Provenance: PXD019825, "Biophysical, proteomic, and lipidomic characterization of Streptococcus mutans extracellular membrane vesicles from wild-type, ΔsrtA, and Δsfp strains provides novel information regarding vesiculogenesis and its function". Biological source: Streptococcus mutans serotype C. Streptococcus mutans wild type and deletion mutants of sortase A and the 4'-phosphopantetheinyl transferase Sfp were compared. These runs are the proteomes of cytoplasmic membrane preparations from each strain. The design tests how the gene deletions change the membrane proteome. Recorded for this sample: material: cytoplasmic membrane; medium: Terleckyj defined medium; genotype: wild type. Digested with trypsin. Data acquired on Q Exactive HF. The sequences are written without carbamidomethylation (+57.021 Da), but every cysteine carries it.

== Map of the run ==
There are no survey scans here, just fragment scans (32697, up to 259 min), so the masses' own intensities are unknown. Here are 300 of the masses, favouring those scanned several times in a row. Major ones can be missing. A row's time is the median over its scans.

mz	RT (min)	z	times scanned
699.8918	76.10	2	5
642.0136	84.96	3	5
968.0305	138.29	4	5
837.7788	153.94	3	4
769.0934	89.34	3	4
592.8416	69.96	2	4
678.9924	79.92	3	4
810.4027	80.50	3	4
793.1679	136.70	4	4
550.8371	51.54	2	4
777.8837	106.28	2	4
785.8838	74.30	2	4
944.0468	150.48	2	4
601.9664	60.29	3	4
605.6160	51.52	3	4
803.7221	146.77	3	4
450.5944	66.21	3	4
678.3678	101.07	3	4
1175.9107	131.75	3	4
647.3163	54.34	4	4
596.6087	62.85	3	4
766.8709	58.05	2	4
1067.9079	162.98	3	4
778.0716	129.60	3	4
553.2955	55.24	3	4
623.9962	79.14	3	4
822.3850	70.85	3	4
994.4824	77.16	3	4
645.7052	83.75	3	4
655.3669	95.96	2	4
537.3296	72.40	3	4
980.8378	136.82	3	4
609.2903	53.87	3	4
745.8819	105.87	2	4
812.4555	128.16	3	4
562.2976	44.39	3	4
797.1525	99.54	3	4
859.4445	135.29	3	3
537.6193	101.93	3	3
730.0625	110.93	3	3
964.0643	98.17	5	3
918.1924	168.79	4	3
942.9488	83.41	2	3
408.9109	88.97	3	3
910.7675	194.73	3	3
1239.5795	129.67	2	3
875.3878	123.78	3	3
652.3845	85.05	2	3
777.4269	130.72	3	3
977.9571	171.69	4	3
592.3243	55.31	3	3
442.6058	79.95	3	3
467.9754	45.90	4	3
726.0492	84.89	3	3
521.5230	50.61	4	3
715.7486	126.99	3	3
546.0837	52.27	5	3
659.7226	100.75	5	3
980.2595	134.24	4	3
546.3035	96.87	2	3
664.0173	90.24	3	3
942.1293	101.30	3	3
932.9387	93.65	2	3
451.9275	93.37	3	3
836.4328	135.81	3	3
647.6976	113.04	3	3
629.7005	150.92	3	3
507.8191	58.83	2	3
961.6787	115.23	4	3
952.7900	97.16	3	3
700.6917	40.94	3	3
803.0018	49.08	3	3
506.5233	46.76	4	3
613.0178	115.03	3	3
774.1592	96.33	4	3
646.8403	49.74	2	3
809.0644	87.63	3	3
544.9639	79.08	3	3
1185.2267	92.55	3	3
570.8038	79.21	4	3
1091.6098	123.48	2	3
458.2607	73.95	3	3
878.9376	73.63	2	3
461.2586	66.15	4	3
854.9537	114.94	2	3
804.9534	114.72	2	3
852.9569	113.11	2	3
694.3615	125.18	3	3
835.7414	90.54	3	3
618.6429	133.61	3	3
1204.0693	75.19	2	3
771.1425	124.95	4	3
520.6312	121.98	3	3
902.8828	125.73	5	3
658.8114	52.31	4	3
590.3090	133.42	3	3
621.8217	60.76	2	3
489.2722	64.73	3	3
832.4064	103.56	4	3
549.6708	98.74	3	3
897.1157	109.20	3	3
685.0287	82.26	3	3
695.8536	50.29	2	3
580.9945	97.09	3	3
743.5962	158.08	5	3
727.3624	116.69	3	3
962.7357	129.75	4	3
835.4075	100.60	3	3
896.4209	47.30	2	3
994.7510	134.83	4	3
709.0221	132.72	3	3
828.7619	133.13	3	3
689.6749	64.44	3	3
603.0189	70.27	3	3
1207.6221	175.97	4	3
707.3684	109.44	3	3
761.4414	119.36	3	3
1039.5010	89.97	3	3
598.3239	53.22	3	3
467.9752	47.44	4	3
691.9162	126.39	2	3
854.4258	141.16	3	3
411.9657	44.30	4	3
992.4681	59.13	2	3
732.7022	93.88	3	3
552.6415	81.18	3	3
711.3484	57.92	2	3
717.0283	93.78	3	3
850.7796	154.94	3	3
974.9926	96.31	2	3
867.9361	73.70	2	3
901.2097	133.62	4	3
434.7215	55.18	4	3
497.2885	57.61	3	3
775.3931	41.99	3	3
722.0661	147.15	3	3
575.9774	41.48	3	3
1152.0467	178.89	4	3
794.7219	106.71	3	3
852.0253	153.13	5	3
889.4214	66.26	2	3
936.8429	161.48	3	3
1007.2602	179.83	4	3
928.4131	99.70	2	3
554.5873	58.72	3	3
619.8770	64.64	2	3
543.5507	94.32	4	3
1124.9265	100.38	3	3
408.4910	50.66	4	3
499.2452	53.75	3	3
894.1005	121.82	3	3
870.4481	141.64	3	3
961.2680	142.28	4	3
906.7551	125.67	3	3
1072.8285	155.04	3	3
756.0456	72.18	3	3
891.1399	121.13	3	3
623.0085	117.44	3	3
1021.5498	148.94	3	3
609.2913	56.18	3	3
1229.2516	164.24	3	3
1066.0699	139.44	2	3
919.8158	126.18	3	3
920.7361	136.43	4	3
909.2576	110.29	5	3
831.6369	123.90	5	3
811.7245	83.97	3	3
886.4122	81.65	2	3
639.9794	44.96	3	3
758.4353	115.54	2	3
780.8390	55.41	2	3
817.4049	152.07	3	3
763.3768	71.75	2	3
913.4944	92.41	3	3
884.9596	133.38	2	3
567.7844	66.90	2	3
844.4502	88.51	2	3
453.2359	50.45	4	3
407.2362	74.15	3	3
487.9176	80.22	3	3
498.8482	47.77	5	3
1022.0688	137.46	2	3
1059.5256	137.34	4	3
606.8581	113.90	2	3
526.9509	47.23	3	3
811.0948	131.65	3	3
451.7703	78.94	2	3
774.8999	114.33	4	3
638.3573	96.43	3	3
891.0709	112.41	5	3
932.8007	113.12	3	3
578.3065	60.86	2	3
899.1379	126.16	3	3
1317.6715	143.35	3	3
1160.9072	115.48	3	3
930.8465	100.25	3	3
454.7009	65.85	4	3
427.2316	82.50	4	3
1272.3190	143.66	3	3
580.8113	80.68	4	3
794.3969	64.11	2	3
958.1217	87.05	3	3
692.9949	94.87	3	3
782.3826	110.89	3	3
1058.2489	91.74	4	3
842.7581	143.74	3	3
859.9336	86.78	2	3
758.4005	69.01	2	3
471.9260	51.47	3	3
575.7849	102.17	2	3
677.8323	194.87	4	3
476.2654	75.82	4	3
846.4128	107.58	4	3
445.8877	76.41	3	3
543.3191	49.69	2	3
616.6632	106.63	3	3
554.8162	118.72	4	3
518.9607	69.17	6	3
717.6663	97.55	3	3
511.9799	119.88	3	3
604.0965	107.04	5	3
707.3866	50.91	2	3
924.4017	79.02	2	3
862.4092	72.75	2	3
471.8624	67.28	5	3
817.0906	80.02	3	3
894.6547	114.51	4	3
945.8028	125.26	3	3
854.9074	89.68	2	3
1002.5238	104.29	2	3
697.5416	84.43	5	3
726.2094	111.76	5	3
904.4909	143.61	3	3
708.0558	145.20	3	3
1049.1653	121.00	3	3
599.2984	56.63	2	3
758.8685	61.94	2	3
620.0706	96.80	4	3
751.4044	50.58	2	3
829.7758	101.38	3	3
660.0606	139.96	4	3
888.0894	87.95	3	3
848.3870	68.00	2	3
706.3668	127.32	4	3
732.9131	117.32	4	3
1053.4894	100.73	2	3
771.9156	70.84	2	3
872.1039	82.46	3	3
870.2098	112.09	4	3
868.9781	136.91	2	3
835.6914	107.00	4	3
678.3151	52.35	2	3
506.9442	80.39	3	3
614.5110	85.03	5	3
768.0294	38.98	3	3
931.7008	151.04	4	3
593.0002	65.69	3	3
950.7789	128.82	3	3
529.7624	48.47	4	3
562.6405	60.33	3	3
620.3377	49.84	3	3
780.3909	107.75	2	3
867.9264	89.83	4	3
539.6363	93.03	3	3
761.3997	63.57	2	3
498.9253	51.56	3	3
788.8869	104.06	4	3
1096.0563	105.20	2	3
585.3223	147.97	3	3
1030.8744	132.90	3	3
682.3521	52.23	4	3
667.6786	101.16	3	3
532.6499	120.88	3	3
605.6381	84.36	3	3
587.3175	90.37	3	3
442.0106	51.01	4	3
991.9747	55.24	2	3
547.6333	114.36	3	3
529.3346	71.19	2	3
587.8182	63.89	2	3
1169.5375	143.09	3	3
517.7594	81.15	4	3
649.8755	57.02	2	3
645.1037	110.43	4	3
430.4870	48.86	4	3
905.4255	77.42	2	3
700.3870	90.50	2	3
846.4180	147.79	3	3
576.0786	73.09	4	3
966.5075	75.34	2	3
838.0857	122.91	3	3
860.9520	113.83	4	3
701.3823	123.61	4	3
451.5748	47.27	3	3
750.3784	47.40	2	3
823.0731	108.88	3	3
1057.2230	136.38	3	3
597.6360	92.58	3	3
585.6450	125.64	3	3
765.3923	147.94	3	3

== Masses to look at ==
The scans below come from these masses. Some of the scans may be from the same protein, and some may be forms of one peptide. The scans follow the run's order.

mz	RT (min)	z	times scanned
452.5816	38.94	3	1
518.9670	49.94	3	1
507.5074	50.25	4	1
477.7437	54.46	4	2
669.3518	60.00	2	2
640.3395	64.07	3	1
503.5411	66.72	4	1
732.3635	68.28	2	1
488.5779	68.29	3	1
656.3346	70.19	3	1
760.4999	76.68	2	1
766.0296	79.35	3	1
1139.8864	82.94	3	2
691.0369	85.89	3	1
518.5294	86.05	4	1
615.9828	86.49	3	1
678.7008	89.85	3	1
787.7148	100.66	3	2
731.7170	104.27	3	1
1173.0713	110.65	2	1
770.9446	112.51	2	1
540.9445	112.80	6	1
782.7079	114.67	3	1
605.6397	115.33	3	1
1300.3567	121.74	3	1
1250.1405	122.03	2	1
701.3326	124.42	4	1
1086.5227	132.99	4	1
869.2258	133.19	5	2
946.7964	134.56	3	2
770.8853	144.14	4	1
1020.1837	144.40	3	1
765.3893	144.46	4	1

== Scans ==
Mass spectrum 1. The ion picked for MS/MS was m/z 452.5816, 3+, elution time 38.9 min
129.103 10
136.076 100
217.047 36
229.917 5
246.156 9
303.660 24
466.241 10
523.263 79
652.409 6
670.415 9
Top candidate: KIIVDTYGGYAR
Confidence in the match: 90%
Annotated peaks: 136.076: immonium Y, 246.156: y2, 466.241: y4, 523.263: y5, 652.409: b6-H2O, 670.415: b6

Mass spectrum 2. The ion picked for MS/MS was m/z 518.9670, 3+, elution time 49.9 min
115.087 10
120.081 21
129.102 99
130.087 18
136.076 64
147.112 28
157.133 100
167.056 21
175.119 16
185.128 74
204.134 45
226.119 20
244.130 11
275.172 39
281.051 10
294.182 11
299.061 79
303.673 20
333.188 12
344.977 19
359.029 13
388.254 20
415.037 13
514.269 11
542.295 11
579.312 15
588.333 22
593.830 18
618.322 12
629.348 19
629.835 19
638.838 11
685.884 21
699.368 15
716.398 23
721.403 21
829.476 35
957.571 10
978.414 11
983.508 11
Top candidate: IALANDKIQAEIAGK
Confidence in the match: 99%
Annotated peaks: 129.102: y1-H2O, 130.087: y1-NH3, 147.112: y1, 157.133: a2, 185.128: b2, 204.134: y2, 244.130: internal DK, 275.172: y3, 388.254: y4, 588.333: y6, 593.830: y11^2+, 629.348: y12^2+, 685.884: y13^2+, 699.368: y7-NH3, 716.398: y7, 721.403: y14^2+, 829.476: y8, 957.571: y9

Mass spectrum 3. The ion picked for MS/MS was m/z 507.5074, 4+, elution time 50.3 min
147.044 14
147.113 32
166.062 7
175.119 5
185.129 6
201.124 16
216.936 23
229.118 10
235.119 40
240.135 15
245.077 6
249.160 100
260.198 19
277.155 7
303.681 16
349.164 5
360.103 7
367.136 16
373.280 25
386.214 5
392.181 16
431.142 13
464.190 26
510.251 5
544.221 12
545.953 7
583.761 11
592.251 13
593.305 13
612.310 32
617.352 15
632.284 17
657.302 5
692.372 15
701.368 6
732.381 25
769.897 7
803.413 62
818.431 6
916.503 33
Top candidate: YIDPHNDQKLADEDLLK
Confidence in the match: 99%
Annotated peaks: 147.113: y1, 185.129: internal LA, 201.124: internal ID-CO, 229.118: internal ID, 235.119: internal PH, 245.077: internal DE, 249.160: a2, 260.198: y2, 277.155: b2, 349.164: internal PHN, 360.103: internal DED, 367.136: internal HND, 373.280: y3, 392.181: b3, 431.142: internal ADED, 464.190: internal DPHN, 545.953: y14^3+, 592.251: internal PHNDQ, 617.352: y5, 692.372: y12-H2O^2+, 701.368: y12^2+, 732.381: y6, 769.897: y13^2+, 803.413: y7, 818.431: y14^2+, 916.503: y8

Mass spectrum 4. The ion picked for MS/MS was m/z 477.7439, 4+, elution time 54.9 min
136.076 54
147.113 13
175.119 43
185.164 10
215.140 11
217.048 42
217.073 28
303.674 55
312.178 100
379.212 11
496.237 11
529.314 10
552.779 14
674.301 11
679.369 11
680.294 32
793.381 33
Top candidate: LFNQGMILGTSYRDHR
Confidence in the match: 90%
Annotated peaks: 136.076: immonium Y, 175.119: y1, 312.178: y2, 496.237: y8^2+, 552.779: y9^2+, 674.301: b6-NH3

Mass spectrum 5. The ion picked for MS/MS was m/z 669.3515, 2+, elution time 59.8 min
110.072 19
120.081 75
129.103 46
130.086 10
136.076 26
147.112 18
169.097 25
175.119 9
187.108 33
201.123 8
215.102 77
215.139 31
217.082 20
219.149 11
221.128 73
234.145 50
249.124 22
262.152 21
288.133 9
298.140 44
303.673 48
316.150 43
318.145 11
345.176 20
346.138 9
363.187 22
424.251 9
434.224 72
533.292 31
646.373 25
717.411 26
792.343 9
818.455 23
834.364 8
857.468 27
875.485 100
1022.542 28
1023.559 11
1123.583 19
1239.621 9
Top candidate: VDTFGTALVAESK
Confidence in the match: 99%
Annotated peaks: 120.081: immonium F, 129.103: y1-H2O, 130.086: y1-NH3, 147.112: y1, 187.108: a2, 215.102: b2, 217.082: internal DT, 221.128: internal TF-CO, 234.145: y2, 249.124: internal TF, 298.140: b3-H2O, 316.150: b3, 345.176: y3-H2O, 363.187: y3, 434.224: y4, 533.292: y5, 646.373: y6, 717.411: y7, 818.455: y8, 857.468: y9-H2O, 875.485: y9, 1022.542: y10, 1123.583: y11

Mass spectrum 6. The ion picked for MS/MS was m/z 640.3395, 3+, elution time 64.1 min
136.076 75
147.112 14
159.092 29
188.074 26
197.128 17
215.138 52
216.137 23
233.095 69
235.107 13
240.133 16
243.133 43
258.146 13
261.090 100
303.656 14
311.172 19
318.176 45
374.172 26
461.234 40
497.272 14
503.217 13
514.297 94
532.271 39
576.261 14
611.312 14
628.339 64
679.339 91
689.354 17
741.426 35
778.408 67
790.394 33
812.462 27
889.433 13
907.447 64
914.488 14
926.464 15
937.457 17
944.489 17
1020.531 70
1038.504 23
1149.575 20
Top candidate: no peptide assigned

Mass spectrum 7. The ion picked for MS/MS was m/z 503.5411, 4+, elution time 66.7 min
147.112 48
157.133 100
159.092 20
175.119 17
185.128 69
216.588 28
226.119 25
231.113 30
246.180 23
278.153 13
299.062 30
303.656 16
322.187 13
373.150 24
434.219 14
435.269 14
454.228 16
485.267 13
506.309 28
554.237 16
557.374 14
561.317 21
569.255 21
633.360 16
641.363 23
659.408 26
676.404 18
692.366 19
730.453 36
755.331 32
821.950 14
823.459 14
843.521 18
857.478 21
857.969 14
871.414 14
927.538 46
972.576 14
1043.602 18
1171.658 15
Compared with scan 2, this peptide measures about 456.26 Da heavier. Shared peaks include scan 2's b2 and y1. Shifted by that mass, divided by the ion's charge: scan 2's y11^2+ to 821.950 (y15^2+ here), y12^2+ to 857.478 (y16^2+ here).
Top candidate: IALAN[Deamidated]DKIQAEIAGKDIVK
Confidence in the match: 80%
Lower-ranked matches: IALANDKIQ[Deamidated]AEIAGKDIVK (10%)
The peaks do not settle the modification site.
Annotated peaks (top candidate): 147.112: y1, 157.133: a2, 185.128: b2, 246.180: y2, 485.267: internal DKIQ, 633.360: y18^3+, 641.363: b12^2+, 659.408: y6, 730.453: y7, 821.950: y15^2+, 823.459: b8-NH3, 843.521: y8, 857.478: y16^2+, 972.576: y9, 1043.602: y10, 1171.658: y11

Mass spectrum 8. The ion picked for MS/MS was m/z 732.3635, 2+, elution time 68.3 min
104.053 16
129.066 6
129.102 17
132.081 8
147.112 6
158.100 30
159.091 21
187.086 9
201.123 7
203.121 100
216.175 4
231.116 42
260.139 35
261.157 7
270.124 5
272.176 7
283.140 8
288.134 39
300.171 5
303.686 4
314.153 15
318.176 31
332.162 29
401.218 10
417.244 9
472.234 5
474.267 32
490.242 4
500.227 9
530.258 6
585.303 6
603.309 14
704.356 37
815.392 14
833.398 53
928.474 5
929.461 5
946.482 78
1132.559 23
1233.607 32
Top candidate: MVTWLETEGVGNK
Confidence in the match: 99%
Annotated peaks: 104.053: immonium M, 129.102: y1-H2O, 147.112: y1, 159.091: immonium W, 201.123: internal VT, 203.121: a2, 231.116: b2, 260.139: internal TW-CO, 261.157: y2, 270.124: internal TW-H2O, 272.176: internal WL-CO, 288.134: internal TW, 300.171: internal WL, 314.153: b3-H2O, 318.176: y3, 332.162: b3, 401.218: internal TWL, 417.244: y4, 474.267: y5, 500.227: b4-H2O, 530.258: internal TWLE, 585.303: y6-H2O, 603.309: y6, 704.356: y7, 815.392: y8-H2O, 833.398: y8, 928.474: y9-H2O, 929.461: y9-NH3, 946.482: y9, 1132.559: y10, 1233.607: y11

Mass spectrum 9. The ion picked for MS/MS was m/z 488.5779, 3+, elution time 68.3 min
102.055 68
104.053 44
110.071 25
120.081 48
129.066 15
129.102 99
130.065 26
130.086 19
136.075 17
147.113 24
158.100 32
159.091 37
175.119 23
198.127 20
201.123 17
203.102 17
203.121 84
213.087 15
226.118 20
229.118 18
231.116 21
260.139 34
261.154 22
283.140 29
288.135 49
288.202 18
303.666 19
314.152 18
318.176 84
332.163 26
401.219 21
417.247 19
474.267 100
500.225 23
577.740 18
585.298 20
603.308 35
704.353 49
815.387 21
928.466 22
Same neutral mass as scan 8, in a different charge state and at about the same time. The peaks in common include scan 8's b3, y1, y2, y3, y4, y5, y6 and y7.
Top candidate: MVTWLETEGVGNK
Confidence in the match: 99%
Annotated peaks: 102.055: immonium E, 104.053: immonium M, 129.102: y1-H2O, 130.086: y1-NH3, 147.113: y1, 159.091: immonium W, 201.123: internal VT, 203.121: a2, 231.116: b2, 260.139: internal TW-CO, 261.154: y2, 288.135: internal TW, 314.152: b3-H2O, 318.176: y3, 332.163: b3, 401.219: internal TWL, 417.247: y4, 474.267: y5, 585.298: y6-H2O, 603.308: y6, 704.353: y7, 815.387: y8-H2O, 928.466: y9-H2O

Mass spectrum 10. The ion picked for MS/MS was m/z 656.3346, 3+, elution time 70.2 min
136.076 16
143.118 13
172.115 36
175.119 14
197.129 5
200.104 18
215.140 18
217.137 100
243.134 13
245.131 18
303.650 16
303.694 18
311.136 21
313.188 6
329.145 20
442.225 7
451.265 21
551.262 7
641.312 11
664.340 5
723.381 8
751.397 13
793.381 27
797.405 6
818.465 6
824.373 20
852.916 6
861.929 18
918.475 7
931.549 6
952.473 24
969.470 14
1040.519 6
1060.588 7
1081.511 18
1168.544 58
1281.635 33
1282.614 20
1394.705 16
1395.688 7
Top candidate: MLEAQLLSEKEEDIYR
Confidence in the match: 90%
Annotated peaks: 136.076: immonium Y, 175.119: y1, 200.104: internal AQ, 215.140: internal LE-CO, 217.137: a2, 243.134: internal LE, 245.131: b2, 311.136: internal EAQ-H2O, 313.188: internal AQL, 329.145: internal EAQ, 442.225: internal LEAQ, 451.265: y3, 641.312: y10^2+, 797.405: y13^2+, 824.373: y6, 852.916: y14-H2O^2+, 861.929: y14^2+, 918.475: y15^2+, 952.473: y7, 1081.511: y8, 1168.544: y9, 1281.635: y10, 1394.705: y11

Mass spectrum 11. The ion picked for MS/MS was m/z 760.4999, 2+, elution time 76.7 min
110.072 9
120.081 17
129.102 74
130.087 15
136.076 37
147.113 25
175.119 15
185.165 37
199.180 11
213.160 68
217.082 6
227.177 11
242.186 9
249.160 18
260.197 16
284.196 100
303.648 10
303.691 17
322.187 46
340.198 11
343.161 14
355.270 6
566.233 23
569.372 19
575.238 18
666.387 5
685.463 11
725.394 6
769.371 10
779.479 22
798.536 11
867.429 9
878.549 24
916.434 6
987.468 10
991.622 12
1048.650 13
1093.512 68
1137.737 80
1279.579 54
Top candidate: VIAVPNKLVNIVIK
Confidence in the match: 99%
Annotated peaks: 129.102: y1-H2O, 130.087: y1-NH3, 147.113: y1, 185.165: a2, 213.160: b2, 242.186: y2-H2O, 260.197: y2, 284.196: b3, 340.198: internal PNK, 569.372: y10^2+, 685.463: y6, 1048.650: b10, 1137.737: y10

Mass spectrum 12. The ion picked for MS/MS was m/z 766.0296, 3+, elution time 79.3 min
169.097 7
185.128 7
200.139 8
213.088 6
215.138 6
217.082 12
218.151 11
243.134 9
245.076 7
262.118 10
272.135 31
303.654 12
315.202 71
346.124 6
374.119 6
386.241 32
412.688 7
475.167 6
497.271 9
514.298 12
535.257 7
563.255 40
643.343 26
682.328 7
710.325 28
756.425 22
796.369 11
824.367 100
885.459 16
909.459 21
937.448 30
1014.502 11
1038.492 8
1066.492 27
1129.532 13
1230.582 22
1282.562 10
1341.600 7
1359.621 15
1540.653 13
Top candidate: RDGSFFNIETDEELEQAPAK
Confidence in the match: 99%
Annotated peaks: 169.097: internal AP, 200.139: y2-H2O, 215.138: internal IE-CO, 217.082: internal TD, 218.151: y2, 243.134: internal IE, 245.076: internal DE, 262.118: internal FN, 272.135: b2, 315.202: y3, 346.124: internal ETD, 374.119: internal DEE, 386.241: y4, 412.688: b7^2+, 475.167: internal ETDE, 497.271: y5-NH3, 514.298: y5, 535.257: a5, 563.255: b5, 643.343: y6, 682.328: a6, 710.325: b6, 756.425: y7, 796.369: a7, 824.367: b7, 885.459: y8, 909.459: a8, 937.448: b8, 1014.502: y9, 1038.492: a9, 1066.492: b9, 1129.532: y10, 1230.582: y11, 1282.562: b11, 1341.600: y12-H2O, 1359.621: y12, 1540.653: b13

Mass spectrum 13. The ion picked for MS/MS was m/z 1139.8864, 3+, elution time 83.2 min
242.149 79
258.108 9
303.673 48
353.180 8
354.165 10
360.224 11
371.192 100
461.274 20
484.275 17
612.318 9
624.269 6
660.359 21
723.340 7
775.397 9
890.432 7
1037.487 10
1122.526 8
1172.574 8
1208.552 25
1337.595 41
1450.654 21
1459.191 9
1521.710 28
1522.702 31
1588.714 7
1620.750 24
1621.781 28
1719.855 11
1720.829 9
Top candidate: no peptide assigned

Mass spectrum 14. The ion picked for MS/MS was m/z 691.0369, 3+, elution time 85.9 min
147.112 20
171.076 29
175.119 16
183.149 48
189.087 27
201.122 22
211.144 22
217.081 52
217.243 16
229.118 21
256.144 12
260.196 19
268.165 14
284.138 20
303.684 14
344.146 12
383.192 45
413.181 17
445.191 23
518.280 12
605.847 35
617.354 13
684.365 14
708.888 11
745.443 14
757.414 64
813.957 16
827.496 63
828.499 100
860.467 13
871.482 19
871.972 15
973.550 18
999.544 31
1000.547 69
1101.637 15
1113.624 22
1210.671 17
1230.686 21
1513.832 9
Top candidate: TDIDLPWEKLDKVEELK
Confidence in the match: 99%
Annotated peaks: 147.112: y1, 189.087: a2, 217.081: b2, 260.196: y2, 344.146: internal DID, 413.181: internal PWE, 445.191: b4, 518.280: y4, 617.354: y5, 708.888: y11^2+, 745.443: y6, 757.414: y12^2+, 813.957: y13^2+, 860.467: y7, 973.550: y8, 1101.637: y9, 1230.686: y10, 1513.832: y12

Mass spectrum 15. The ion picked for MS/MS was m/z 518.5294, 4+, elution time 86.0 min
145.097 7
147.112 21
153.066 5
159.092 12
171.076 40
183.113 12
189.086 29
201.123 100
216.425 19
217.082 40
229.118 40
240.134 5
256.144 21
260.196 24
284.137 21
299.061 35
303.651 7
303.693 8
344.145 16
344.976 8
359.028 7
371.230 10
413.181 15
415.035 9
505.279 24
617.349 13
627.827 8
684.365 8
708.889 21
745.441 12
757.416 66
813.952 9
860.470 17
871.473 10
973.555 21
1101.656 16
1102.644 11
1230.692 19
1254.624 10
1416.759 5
The same neutral mass as scan 14, in a different charge state and at about the same time. The peaks in common include that scan's y6, y7, y8, y9, y10, y11^2+, y12^2+ and y13^2+.
Top candidate: TDIDLPWEKLDKVEELK
Confidence in the match: 99%
Annotated peaks: 147.112: y1, 159.092: immonium W, 189.086: a2, 201.123: internal DI-CO, 217.082: b2, 229.118: internal DI, 256.144: internal PW-CO, 260.196: y2, 284.137: internal PW, 344.145: internal DID, 371.230: y3-H2O, 413.181: internal PWE, 505.279: y12^3+, 617.349: y5, 708.889: y11^2+, 745.441: y6, 757.416: y12^2+, 813.952: y13^2+, 860.470: y7, 871.473: y14^2+, 973.555: y8, 1101.656: y9, 1230.692: y10, 1416.759: y11

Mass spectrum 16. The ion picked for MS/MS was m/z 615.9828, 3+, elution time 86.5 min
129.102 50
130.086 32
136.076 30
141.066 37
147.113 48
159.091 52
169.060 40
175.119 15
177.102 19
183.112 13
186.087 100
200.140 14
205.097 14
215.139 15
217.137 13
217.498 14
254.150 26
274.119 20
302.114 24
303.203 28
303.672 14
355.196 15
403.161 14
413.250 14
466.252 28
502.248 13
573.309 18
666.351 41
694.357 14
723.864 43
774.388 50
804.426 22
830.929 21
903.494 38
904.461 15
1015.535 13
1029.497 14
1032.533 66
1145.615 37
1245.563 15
Top candidate: ANLTDWLEVTREDGVK
Confidence in the match: 99%
Annotated peaks: 129.102: y1-H2O, 130.086: y1-NH3, 147.113: y1, 159.091: immonium W, 169.060: b2-NH3, 186.087: b2, 215.139: internal LT, 274.119: internal DW-CO, 302.114: internal DW, 303.203: y3, 403.161: internal TDW, 573.309: y10^2+, 666.351: y11^2+, 723.864: y12^2+, 774.388: y13^2+, 804.426: y7, 830.929: y14^2+, 903.494: y8, 1032.533: y9, 1145.615: y10

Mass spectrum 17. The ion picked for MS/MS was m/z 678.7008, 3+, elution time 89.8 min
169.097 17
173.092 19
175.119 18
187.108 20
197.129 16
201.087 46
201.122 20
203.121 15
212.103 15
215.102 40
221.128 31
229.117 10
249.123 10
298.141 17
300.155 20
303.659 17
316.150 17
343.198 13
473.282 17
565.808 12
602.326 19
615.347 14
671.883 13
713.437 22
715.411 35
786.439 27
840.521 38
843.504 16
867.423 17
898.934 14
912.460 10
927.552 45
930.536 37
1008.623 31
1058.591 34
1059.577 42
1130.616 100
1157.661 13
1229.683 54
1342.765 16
Compared with scan 5, the neutral mass is about 696.39 Da heavier. Shared peaks include scan 5's b2 and b3. Shifted by that mass: scan 5's y1 to 843.504 (y7 here), y2 to 930.536 (y8 here), y3 to 1059.577 (y9 here), y4 to 1130.616 (y10 here), y5 to 1229.683 (y11 here).
Top candidate: VDTFGTALVAESKLEQAVR
Confidence in the match: 99%
Annotated peaks: 173.092: internal TA, 175.119: y1, 187.108: a2, 215.102: b2, 221.128: internal TF-CO, 249.123: internal TF, 298.141: b3-H2O, 316.150: b3, 343.198: internal GTAL, 473.282: y4, 565.808: y10^2+, 602.326: y5, 615.347: y11^2+, 671.883: y12^2+, 715.411: y6, 786.439: y15^2+, 843.504: y7, 930.536: y8, 1059.577: y9, 1130.616: y10, 1229.683: y11, 1342.765: y12
Looks chimeric with: AEVMSPLQELIK (2+), giving 201.087: b2, 300.155: b3, 840.521: y7, 927.552: y8, 1058.591: y9, 1157.661: y10

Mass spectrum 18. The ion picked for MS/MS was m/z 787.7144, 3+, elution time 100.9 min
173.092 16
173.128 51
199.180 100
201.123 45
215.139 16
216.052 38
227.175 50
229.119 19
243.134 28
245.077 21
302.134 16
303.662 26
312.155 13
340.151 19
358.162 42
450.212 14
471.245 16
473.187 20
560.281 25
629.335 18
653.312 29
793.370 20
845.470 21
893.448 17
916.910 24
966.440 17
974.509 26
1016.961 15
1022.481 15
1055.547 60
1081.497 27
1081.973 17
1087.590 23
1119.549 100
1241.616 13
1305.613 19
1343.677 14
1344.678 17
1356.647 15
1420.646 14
Top candidate: LLEDLEDLDWPESIKDM[Oxidation]QR
Confidence in the match: 90%
Annotated peaks: 199.180: a2, 227.175: b2, 340.151: internal LED-H2O, 358.162: internal LED, 450.212: y3, 471.245: b4, 473.187: internal DLED, 560.281: y9^2+, 629.335: y5-CH4SO, 653.312: y10^2+, 893.448: y7, 1022.481: y8, 1055.547: y9-CH4SO, 1119.549: y9, 1241.616: y10-CH4SO, 1305.613: y10, 1356.647: y11-CH4SO, 1420.646: y11

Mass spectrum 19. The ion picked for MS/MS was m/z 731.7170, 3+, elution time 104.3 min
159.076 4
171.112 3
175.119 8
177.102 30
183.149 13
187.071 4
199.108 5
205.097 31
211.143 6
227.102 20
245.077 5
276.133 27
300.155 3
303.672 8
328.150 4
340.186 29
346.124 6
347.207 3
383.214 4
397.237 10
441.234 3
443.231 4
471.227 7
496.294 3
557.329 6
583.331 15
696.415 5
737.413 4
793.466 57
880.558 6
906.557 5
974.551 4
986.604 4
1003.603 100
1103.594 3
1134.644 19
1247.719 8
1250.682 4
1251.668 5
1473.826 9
Top candidate: GFAVDETPELMPLPISLAHR
Confidence in the match: 99%
Annotated peaks: 171.112: internal AV, 175.119: y1, 177.102: a2, 183.149: internal PL-CO, 199.108: internal TP, 205.097: b2, 211.143: internal PL, 227.102: internal PE, 245.077: internal DE, 276.133: b3, 328.150: internal ETP, 340.186: internal PEL, 346.124: internal DET, 383.214: y3, 397.237: y7^2+, 441.234: internal TPEL, 471.227: internal PELM, 496.294: y4, 583.331: y5, 696.415: y6, 737.413: y13^2+, 793.466: y7, 906.557: y8, 1003.603: y9, 1134.644: y10, 1247.719: y11, 1473.826: y13

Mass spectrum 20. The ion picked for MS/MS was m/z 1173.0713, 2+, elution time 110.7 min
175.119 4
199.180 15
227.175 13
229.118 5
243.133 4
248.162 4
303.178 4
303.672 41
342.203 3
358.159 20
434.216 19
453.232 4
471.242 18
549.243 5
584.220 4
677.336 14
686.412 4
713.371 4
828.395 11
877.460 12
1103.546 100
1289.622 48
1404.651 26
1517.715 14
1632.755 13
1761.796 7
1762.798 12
Compared with scan 18, the neutral mass is about 15.99 Da lighter. Recurring here: that scan's b2 and b4. Shifted by that mass: that scan's y3 to 434.216, y7 to 877.460, y9 to 1103.546, y10 to 1289.622, y11 to 1404.651.
Top candidate: LLEDLEDLDWPESIKDMQR
Confidence in the match: 99%
Annotated peaks: 175.119: y1, 199.180: a2, 227.175: b2, 229.118: internal DL, 243.133: internal LE, 303.178: y2, 358.159: internal LED, 434.216: y3, 453.232: b4-H2O, 471.242: b4, 549.243: y4, 677.336: y5, 713.371: b6, 828.395: b7, 877.460: y7, 1103.546: y9, 1289.622: y10, 1404.651: y11, 1632.755: y13, 1761.796: y14, 1762.798: y14 13C

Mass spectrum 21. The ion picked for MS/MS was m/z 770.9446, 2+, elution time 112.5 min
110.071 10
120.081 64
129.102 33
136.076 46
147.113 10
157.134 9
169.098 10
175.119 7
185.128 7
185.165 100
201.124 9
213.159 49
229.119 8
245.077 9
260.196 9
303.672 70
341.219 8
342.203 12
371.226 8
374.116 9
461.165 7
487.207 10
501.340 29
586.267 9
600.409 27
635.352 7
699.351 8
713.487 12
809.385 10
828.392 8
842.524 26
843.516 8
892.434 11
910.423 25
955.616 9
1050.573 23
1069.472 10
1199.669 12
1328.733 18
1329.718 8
Top candidate: LVEDEIEIVLQIK
Confidence in the match: 99%
Annotated peaks: 129.102: y1-H2O, 147.113: y1, 185.165: a2, 201.124: internal VE-CO, 213.159: b2, 229.119: internal VE, 245.077: internal ED, 260.196: y2, 341.219: internal VLQ, 342.203: b3, 371.226: y3-NH3, 374.116: internal EDE, 501.340: y4, 586.267: b5, 600.409: y5, 699.351: b6, 713.487: y6, 828.392: b7, 842.524: y7, 955.616: y8, 1199.669: y10, 1328.733: y11

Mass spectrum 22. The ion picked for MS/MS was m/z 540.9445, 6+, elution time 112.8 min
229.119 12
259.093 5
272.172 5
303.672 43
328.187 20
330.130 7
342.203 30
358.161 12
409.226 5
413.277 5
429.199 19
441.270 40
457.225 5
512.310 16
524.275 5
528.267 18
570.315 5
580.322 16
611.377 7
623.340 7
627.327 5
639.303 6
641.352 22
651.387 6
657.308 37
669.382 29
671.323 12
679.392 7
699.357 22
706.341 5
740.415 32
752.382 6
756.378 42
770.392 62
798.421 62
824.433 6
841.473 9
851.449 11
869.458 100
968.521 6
Top candidate: DIKPSGTGESPLANLTDWLEVTREDGVKGR
Confidence in the match: 60%
Annotated peaks: 229.119: b2, 524.275: b5-NH3, 623.340: y11^2+, 627.327: b13^2+, 699.357: b7, 756.378: b8

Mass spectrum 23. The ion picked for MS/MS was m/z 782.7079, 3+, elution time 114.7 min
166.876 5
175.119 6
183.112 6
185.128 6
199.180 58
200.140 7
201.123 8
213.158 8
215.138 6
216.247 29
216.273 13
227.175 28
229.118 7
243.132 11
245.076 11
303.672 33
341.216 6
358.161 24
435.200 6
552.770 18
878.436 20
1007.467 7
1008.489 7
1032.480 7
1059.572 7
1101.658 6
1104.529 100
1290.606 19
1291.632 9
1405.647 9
Compared with scan 20, this peptide measures about 0.97 Da heavier. Shared peaks include that scan's b2 and y1. Moved by the same mass: scan 20's y3 to 435.200, y7 to 878.436, y9 to 1104.529, y10 to 1290.606, y11 to 1405.647.
Top candidate: LLEDLEDLDWPESIKDMQ[Deamidated]R
Confidence in the match: 90%
Annotated peaks: 175.119: y1, 183.112: internal SI-H2O, 199.180: a2, 201.123: internal SI, 215.138: internal LE-CO, 227.175: b2, 229.118: internal DL, 243.132: internal LE, 245.076: internal ED, 358.161: internal LED, 435.200: y3, 552.770: y9^2+, 878.436: y7, 1007.467: y8, 1104.529: y9, 1290.606: y10, 1405.647: y11

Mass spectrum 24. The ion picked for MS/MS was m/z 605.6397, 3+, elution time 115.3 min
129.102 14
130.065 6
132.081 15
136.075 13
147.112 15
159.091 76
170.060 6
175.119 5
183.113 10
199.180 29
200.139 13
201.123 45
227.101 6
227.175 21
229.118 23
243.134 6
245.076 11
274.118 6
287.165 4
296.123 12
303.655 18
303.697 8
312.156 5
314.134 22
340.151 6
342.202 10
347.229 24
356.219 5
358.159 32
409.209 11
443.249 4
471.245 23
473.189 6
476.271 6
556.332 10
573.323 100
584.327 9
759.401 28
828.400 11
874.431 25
Against scan 20, the neutral mass is about 530.23 Da lighter. The peaks in common include that scan's b2, b4 and b7. Moved by the same mass: scan 20's y7 to 347.229 (y3 here), y9 to 573.323 (y5 here), y10 to 759.401 (y6 here), y11 to 874.431 (y7 here).
Top candidate: LLEDLEDLDWPESIK
Confidence in the match: 99%
Annotated peaks: 129.102: y1-H2O, 147.112: y1, 159.091: immonium W, 183.113: internal SI-H2O, 199.180: a2, 201.123: internal SI, 227.101: internal PE, 227.175: b2, 229.118: internal DL, 243.134: internal LE, 245.076: internal ED, 287.165: y5^2+, 296.123: internal PES-H2O, 314.134: internal PES, 340.151: internal LED-H2O, 347.229: y3, 356.219: b3, 358.159: internal LED, 443.249: a4, 471.245: b4, 473.189: internal DLED, 476.271: y4, 556.332: a5, 573.323: y5, 584.327: b5, 759.401: y6, 828.400: b7, 874.431: y7

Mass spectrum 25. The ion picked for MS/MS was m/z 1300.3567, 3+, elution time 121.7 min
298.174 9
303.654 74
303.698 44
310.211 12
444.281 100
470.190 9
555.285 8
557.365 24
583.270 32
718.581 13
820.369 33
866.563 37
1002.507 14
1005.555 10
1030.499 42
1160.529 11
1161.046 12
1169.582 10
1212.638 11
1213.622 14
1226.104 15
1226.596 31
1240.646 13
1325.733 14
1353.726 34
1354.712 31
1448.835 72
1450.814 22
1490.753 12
Top candidate: QRYWGEPIPIIHWEDGTSTALPENELPLVLPVTK
Confidence in the match: 90%
Annotated peaks: 298.174: internal PVT, 310.211: internal PLV, 444.281: y4, 470.190: internal PENE, 555.285: b9-H2O^2+, 557.365: y5, 583.270: internal PENEL, 820.369: b6, 866.563: y8, 1002.507: a8, 1030.499: b8, 1161.046: b20-NH3^2+, 1226.104: b21^2+, 1226.596: b21^2+ 13C, 1240.646: b10, 1325.733: a11, 1353.726: b11, 1448.835: y13

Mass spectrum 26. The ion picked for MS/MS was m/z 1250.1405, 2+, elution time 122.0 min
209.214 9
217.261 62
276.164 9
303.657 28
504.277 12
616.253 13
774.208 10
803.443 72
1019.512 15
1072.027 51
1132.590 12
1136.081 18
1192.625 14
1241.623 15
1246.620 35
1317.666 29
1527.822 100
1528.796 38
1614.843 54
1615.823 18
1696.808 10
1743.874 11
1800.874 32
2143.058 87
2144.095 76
Top candidate: DIKPSGTGESPLANLTDWLEVTR
Confidence in the match: 99%
Annotated peaks: 276.164: y2, 504.277: y4, 803.443: y6, 1019.512: y8, 1072.027: y20^2+, 1132.590: y9, 1136.081: y21^2+, 1192.625: y22^2+, 1241.623: precursor-NH3^2+, 1246.620: y10, 1317.666: y11, 1527.822: y13, 1614.843: y14, 1696.808: b17, 1743.874: y15, 2143.058: y20

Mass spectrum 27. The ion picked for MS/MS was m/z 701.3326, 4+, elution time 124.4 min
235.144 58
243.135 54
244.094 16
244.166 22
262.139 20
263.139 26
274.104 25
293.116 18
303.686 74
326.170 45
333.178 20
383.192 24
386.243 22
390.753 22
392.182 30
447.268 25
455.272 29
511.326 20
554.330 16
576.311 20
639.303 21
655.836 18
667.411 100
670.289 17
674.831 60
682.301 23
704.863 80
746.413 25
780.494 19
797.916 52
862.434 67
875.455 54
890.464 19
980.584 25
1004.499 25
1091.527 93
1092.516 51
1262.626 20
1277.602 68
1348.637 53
Top candidate: VYEMFMGPLDASIAWSEEGLEGSRK
Confidence in the match: 90%
Annotated peaks: 235.144: a2, 263.139: b2, 274.104: internal DAS, 326.170: internal PLD, 383.192: internal GPLD, 392.182: b3, 447.268: y4, 576.311: y5, 639.303: y11^2+, 670.289: b5, 674.831: y12^2+, 746.413: y7, 875.455: y8, 1004.499: y9, 1091.527: y10, 1277.602: y11, 1348.637: y12
Looks chimeric with: SAKVPAILEAVESVVGRPAFVSFDADK (4+), giving 262.139: y2, 333.178: y3, 554.330: b6, 667.411: b7, 682.301: y6, 780.494: b8

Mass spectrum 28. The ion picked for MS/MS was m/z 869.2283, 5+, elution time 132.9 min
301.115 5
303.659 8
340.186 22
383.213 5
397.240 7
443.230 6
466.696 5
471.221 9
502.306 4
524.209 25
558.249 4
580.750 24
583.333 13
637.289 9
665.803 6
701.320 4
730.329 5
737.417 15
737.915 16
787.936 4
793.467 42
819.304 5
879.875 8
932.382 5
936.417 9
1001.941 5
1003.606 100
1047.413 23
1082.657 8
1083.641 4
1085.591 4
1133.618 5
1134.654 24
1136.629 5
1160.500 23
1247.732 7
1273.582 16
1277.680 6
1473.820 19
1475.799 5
Relative to scan 19, this peptide measures about 2148.98 Da heavier. Shared peaks include scan 19's y5, y7, y7^2+, y9, y10, y11, y13 and y13^2+.
Top candidate: GHHEQDDLDLIGAGDQGLMFGFAVDETPELMPLPISLAHR
Confidence in the match: 90%
Annotated peaks: 301.115: internal GDQ, 340.186: internal PEL, 383.213: y3, 397.240: y7^2+, 466.696: b8^2+, 502.306: y9^2+, 524.209: b9^2+, 580.750: b10^2+, 583.333: y5, 637.289: b11^2+, 665.803: b12^2+, 701.320: b13^2+, 737.417: y13^2+, 737.915: y13^2+ 13C, 787.936: y14^2+, 793.467: y7, 819.304: b7, 879.875: b17^2+, 932.382: b8, 936.417: b18^2+, 1001.941: b19^2+, 1003.606: y9, 1047.413: b9, 1134.654: y10, 1160.500: b10, 1247.732: y11, 1273.582: b11, 1473.820: y13

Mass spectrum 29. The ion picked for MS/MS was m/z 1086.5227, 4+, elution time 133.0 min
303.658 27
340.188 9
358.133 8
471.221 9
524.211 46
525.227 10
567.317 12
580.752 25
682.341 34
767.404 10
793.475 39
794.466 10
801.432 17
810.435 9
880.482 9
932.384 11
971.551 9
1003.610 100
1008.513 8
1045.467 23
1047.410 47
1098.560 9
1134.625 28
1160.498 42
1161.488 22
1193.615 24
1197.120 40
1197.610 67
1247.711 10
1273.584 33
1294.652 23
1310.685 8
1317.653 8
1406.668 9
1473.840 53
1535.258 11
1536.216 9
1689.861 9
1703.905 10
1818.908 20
Top candidate: GHHEQDDLDLIGAGDQGLMFGFAVDETPELMPLPISLAHR with an M+1 precursor
Confidence in the match: 70%
Lower-ranked matches: GHHEQDDLDLIGAGDQ[Deamidated]GLMFGFAVDETPELMPLPISLAHR (20%)
The 1 Da shift has two readings: isotope or deamidation.
Annotated peaks (top candidate): 340.188: internal PEL, 358.133: internal GDQG, 524.211: b9^2+, 525.227: b15^3+, 580.752: b10^2+, 793.475: y7, 932.384: b8, 1003.610: y9, 1047.410: b9, 1134.625: y10, 1160.498: b10, 1247.711: y11, 1273.584: b11, 1294.652: y36^3+, 1473.840: y13, 1535.258: y29^2+, 1703.905: y15, 1818.908: y16

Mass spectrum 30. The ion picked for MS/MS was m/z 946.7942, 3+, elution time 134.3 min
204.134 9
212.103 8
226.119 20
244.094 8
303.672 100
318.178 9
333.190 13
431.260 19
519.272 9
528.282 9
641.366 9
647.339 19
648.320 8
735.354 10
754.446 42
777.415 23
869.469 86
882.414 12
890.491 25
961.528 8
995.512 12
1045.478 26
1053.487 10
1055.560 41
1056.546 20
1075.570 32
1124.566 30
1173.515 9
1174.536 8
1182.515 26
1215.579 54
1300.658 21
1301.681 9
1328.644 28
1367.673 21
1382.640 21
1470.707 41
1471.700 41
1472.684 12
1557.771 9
Top candidate: RLEELIDWCIQTVENEYSELNKG
Confidence in the match: 99%
Annotated peaks: 204.134: y2, 244.094: internal EN, 318.178: y3, 431.260: y4, 519.272: b8-H2O^2+, 528.282: b4, 641.366: b5, 647.339: y6, 754.446: b6, 869.469: b7, 1053.487: y9, 1055.560: b8, 1182.515: y10, 1215.579: b9, 1328.644: b10, 1382.640: y12, 1557.771: b12
Looks chimeric with: KGYVTEVLANYEPSLQYFSEWWK (3+), giving 333.190: y2, 777.415: b7, 882.414: y6, 890.491: b8, 961.528: b9, 1045.478: y7, 1075.570: b10, 1470.707: y11

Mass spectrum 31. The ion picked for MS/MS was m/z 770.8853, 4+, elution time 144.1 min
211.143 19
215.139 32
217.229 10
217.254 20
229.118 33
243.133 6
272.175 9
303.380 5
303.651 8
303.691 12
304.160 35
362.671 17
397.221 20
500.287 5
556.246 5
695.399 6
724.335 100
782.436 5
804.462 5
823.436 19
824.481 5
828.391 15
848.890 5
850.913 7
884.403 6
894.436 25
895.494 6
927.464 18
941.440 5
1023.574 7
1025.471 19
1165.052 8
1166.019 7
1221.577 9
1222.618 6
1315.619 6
Top candidate: EIPIWIADYVLASYGTGAIMAVPAHDER with a sodium ion in place of a proton (+21.982 Da); the site is not settled
Confidence in the match: 40%
Annotated peaks: 211.143: internal IP, 215.139: a2, 243.133: b2, 304.160: y2, 362.671: y6^2+, 397.221: internal PIW, 556.246: y4, 724.335: y6, 894.436: y8, 1025.471: y9, 1165.052: y22^2+, 1221.577: y23^2+, 1222.618: b10

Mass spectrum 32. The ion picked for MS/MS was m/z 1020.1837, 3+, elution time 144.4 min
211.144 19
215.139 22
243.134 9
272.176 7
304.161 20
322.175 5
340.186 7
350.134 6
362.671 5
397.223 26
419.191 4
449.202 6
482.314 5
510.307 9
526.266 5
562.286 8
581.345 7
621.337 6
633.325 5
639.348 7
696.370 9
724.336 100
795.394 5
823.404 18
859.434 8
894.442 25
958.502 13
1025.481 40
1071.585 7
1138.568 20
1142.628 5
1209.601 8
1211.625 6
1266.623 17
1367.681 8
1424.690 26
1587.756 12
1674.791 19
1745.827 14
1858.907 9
Top candidate: EIPIWIADYVLASYGTGAIMAVPAHDER
Confidence in the match: 99%
Annotated peaks: 211.144: internal IP, 215.139: a2, 243.134: b2, 304.161: y2, 322.175: b3-H2O, 340.186: b3, 350.134: internal ADY, 362.671: y6^2+, 397.223: internal PIW, 419.191: y3, 449.202: internal ADYV, 510.307: internal IPIW, 581.345: internal PIWIA, 621.337: b5-H2O, 639.348: b5, 696.370: internal PIWIAD, 724.336: y6, 823.404: y7, 894.442: y8, 1025.481: y9, 1138.568: y10, 1209.601: y11, 1266.623: y12, 1367.681: y13, 1424.690: y14, 1587.756: y15, 1674.791: y16, 1745.827: y17, 1858.907: y18

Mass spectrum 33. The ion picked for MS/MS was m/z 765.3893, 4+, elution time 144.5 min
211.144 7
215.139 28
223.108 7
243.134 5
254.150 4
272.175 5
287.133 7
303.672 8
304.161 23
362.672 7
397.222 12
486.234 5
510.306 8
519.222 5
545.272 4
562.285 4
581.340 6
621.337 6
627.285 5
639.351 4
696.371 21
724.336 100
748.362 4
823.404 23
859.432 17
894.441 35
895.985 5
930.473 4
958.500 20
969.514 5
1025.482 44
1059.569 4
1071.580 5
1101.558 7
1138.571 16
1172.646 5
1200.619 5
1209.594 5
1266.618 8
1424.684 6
Same neutral mass as scan 32, at another charge and at about the same time. The peaks in common include that scan's y6^2+, y7, y8, y9, y10, y11, y12 and y14.
Top candidate: EIPIWIADYVLASYGTGAIMAVPAHDER
Confidence in the match: 99%
Annotated peaks: 211.144: internal IP, 215.139: a2, 243.134: b2, 287.133: y2-NH3, 304.161: y2, 362.672: y6^2+, 397.222: internal PIW, 486.234: internal WIAD, 510.306: internal IPIW, 581.340: internal PIWIA, 621.337: b5-H2O, 627.285: y5, 639.351: b5, 696.371: internal PIWIAD, 724.336: y6, 823.404: y7, 894.441: y8, 1025.482: y9, 1101.558: b9, 1138.571: y10, 1200.619: b10, 1209.594: y11, 1266.618: y12, 1424.684: y14

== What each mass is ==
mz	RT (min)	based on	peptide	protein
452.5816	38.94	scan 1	KIIVDTYGGYAR	metK
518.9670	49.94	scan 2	IALANDKIQAEIAGK	a variant or close relative of leuS
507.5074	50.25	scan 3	YIDPHNDQKLADEDLLK	leuS
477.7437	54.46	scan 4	LFNQGMILGTSYRDHR	leuS
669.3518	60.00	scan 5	VDTFGTALVAESK	metK
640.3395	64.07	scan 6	no label	-
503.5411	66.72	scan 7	IALAN[Deamidated]DKIQAEIAGKDIVK (site uncertain)	a variant or close relative of leuS
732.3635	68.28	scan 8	MVTWLETEGVGNK	leuS
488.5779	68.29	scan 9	MVTWLETEGVGNK	leuS
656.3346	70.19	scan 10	MLEAQLLSEKEEDIYR	mrnC
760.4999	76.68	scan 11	VIAVPNKLVNIVIK	leuS
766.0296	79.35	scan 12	RDGSFFNIETDEELEQAPAK	leuS
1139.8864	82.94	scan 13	no label	-
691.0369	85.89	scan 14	TDIDLPWEKLDKVEELK	metK
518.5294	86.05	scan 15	TDIDLPWEKLDKVEELK	metK
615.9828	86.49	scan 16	ANLTDWLEVTREDGVK	leuS
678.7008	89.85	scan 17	VDTFGTALVAESKLEQAVR	metK
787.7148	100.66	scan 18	LLEDLEDLDWPESIKDM[Oxidation]QR	leuS
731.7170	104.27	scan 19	GFAVDETPELMPLPISLAHR	metK
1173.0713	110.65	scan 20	LLEDLEDLDWPESIKDMQR	leuS
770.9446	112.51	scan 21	LVEDEIEIVLQIK	leuS
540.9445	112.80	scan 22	DIKPSGTGESPLANLTDWLEVTREDGVKGR (uncertain)	leuS, if the peptide is right
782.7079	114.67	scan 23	LLEDLEDLDWPESIKDMQ[Deamidated]R	leuS
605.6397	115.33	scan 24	LLEDLEDLDWPESIK	leuS
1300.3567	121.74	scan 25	QRYWGEPIPIIHWEDGTSTALPENELPLVLPVTK	leuS
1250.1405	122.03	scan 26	DIKPSGTGESPLANLTDWLEVTR	leuS
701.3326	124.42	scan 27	VYEMFMGPLDASIAWSEEGLEGSRK	leuS
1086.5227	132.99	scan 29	GHHEQDDLDLIGAGDQGLMFGFAVDETPELMPLPISLAHR with an M+1 precursor (uncertain)	metK
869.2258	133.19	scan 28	GHHEQDDLDLIGAGDQGLMFGFAVDETPELMPLPISLAHR	metK
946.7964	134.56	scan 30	RLEELIDWCIQTVENEYSELNKG	mrnC
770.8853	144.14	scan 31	EIPIWIADYVLASYGTGAIMAVPAHDER + a sodium ion in place of a proton (+21.982 Da) (site open) (only a guess)	leuS, if the peptide is right
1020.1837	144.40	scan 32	EIPIWIADYVLASYGTGAIMAVPAHDER	leuS
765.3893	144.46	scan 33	EIPIWIADYVLASYGTGAIMAVPAHDER	leuS

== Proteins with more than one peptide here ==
- Scans 1, 5, 14, 15, 17, 19, 28 and 29: 6 peptides of S-adenosylmethionine synthase (metK, Q8DT23). These scans cover residues 116-155, 258-269, 325-343 and 376-392 of its 397 residues.
- Scans 2, 3, 4, 7, 8, 9, 11, 12, 16, 18, 20, 21, 23, 24, 25, 26, 27, 32 and 33: 15 peptides of Leucine--tRNA ligase (leuS, Q8DS85) or of its close relatives. Scans 22 and 31 may belong here too.
- Scans 10 and 30: 2 peptides of Mini-ribonuclease 3 (mrnC, A0AAX1K2I1). These scans cover residues 62-77 and 117-139 of its 139 residues.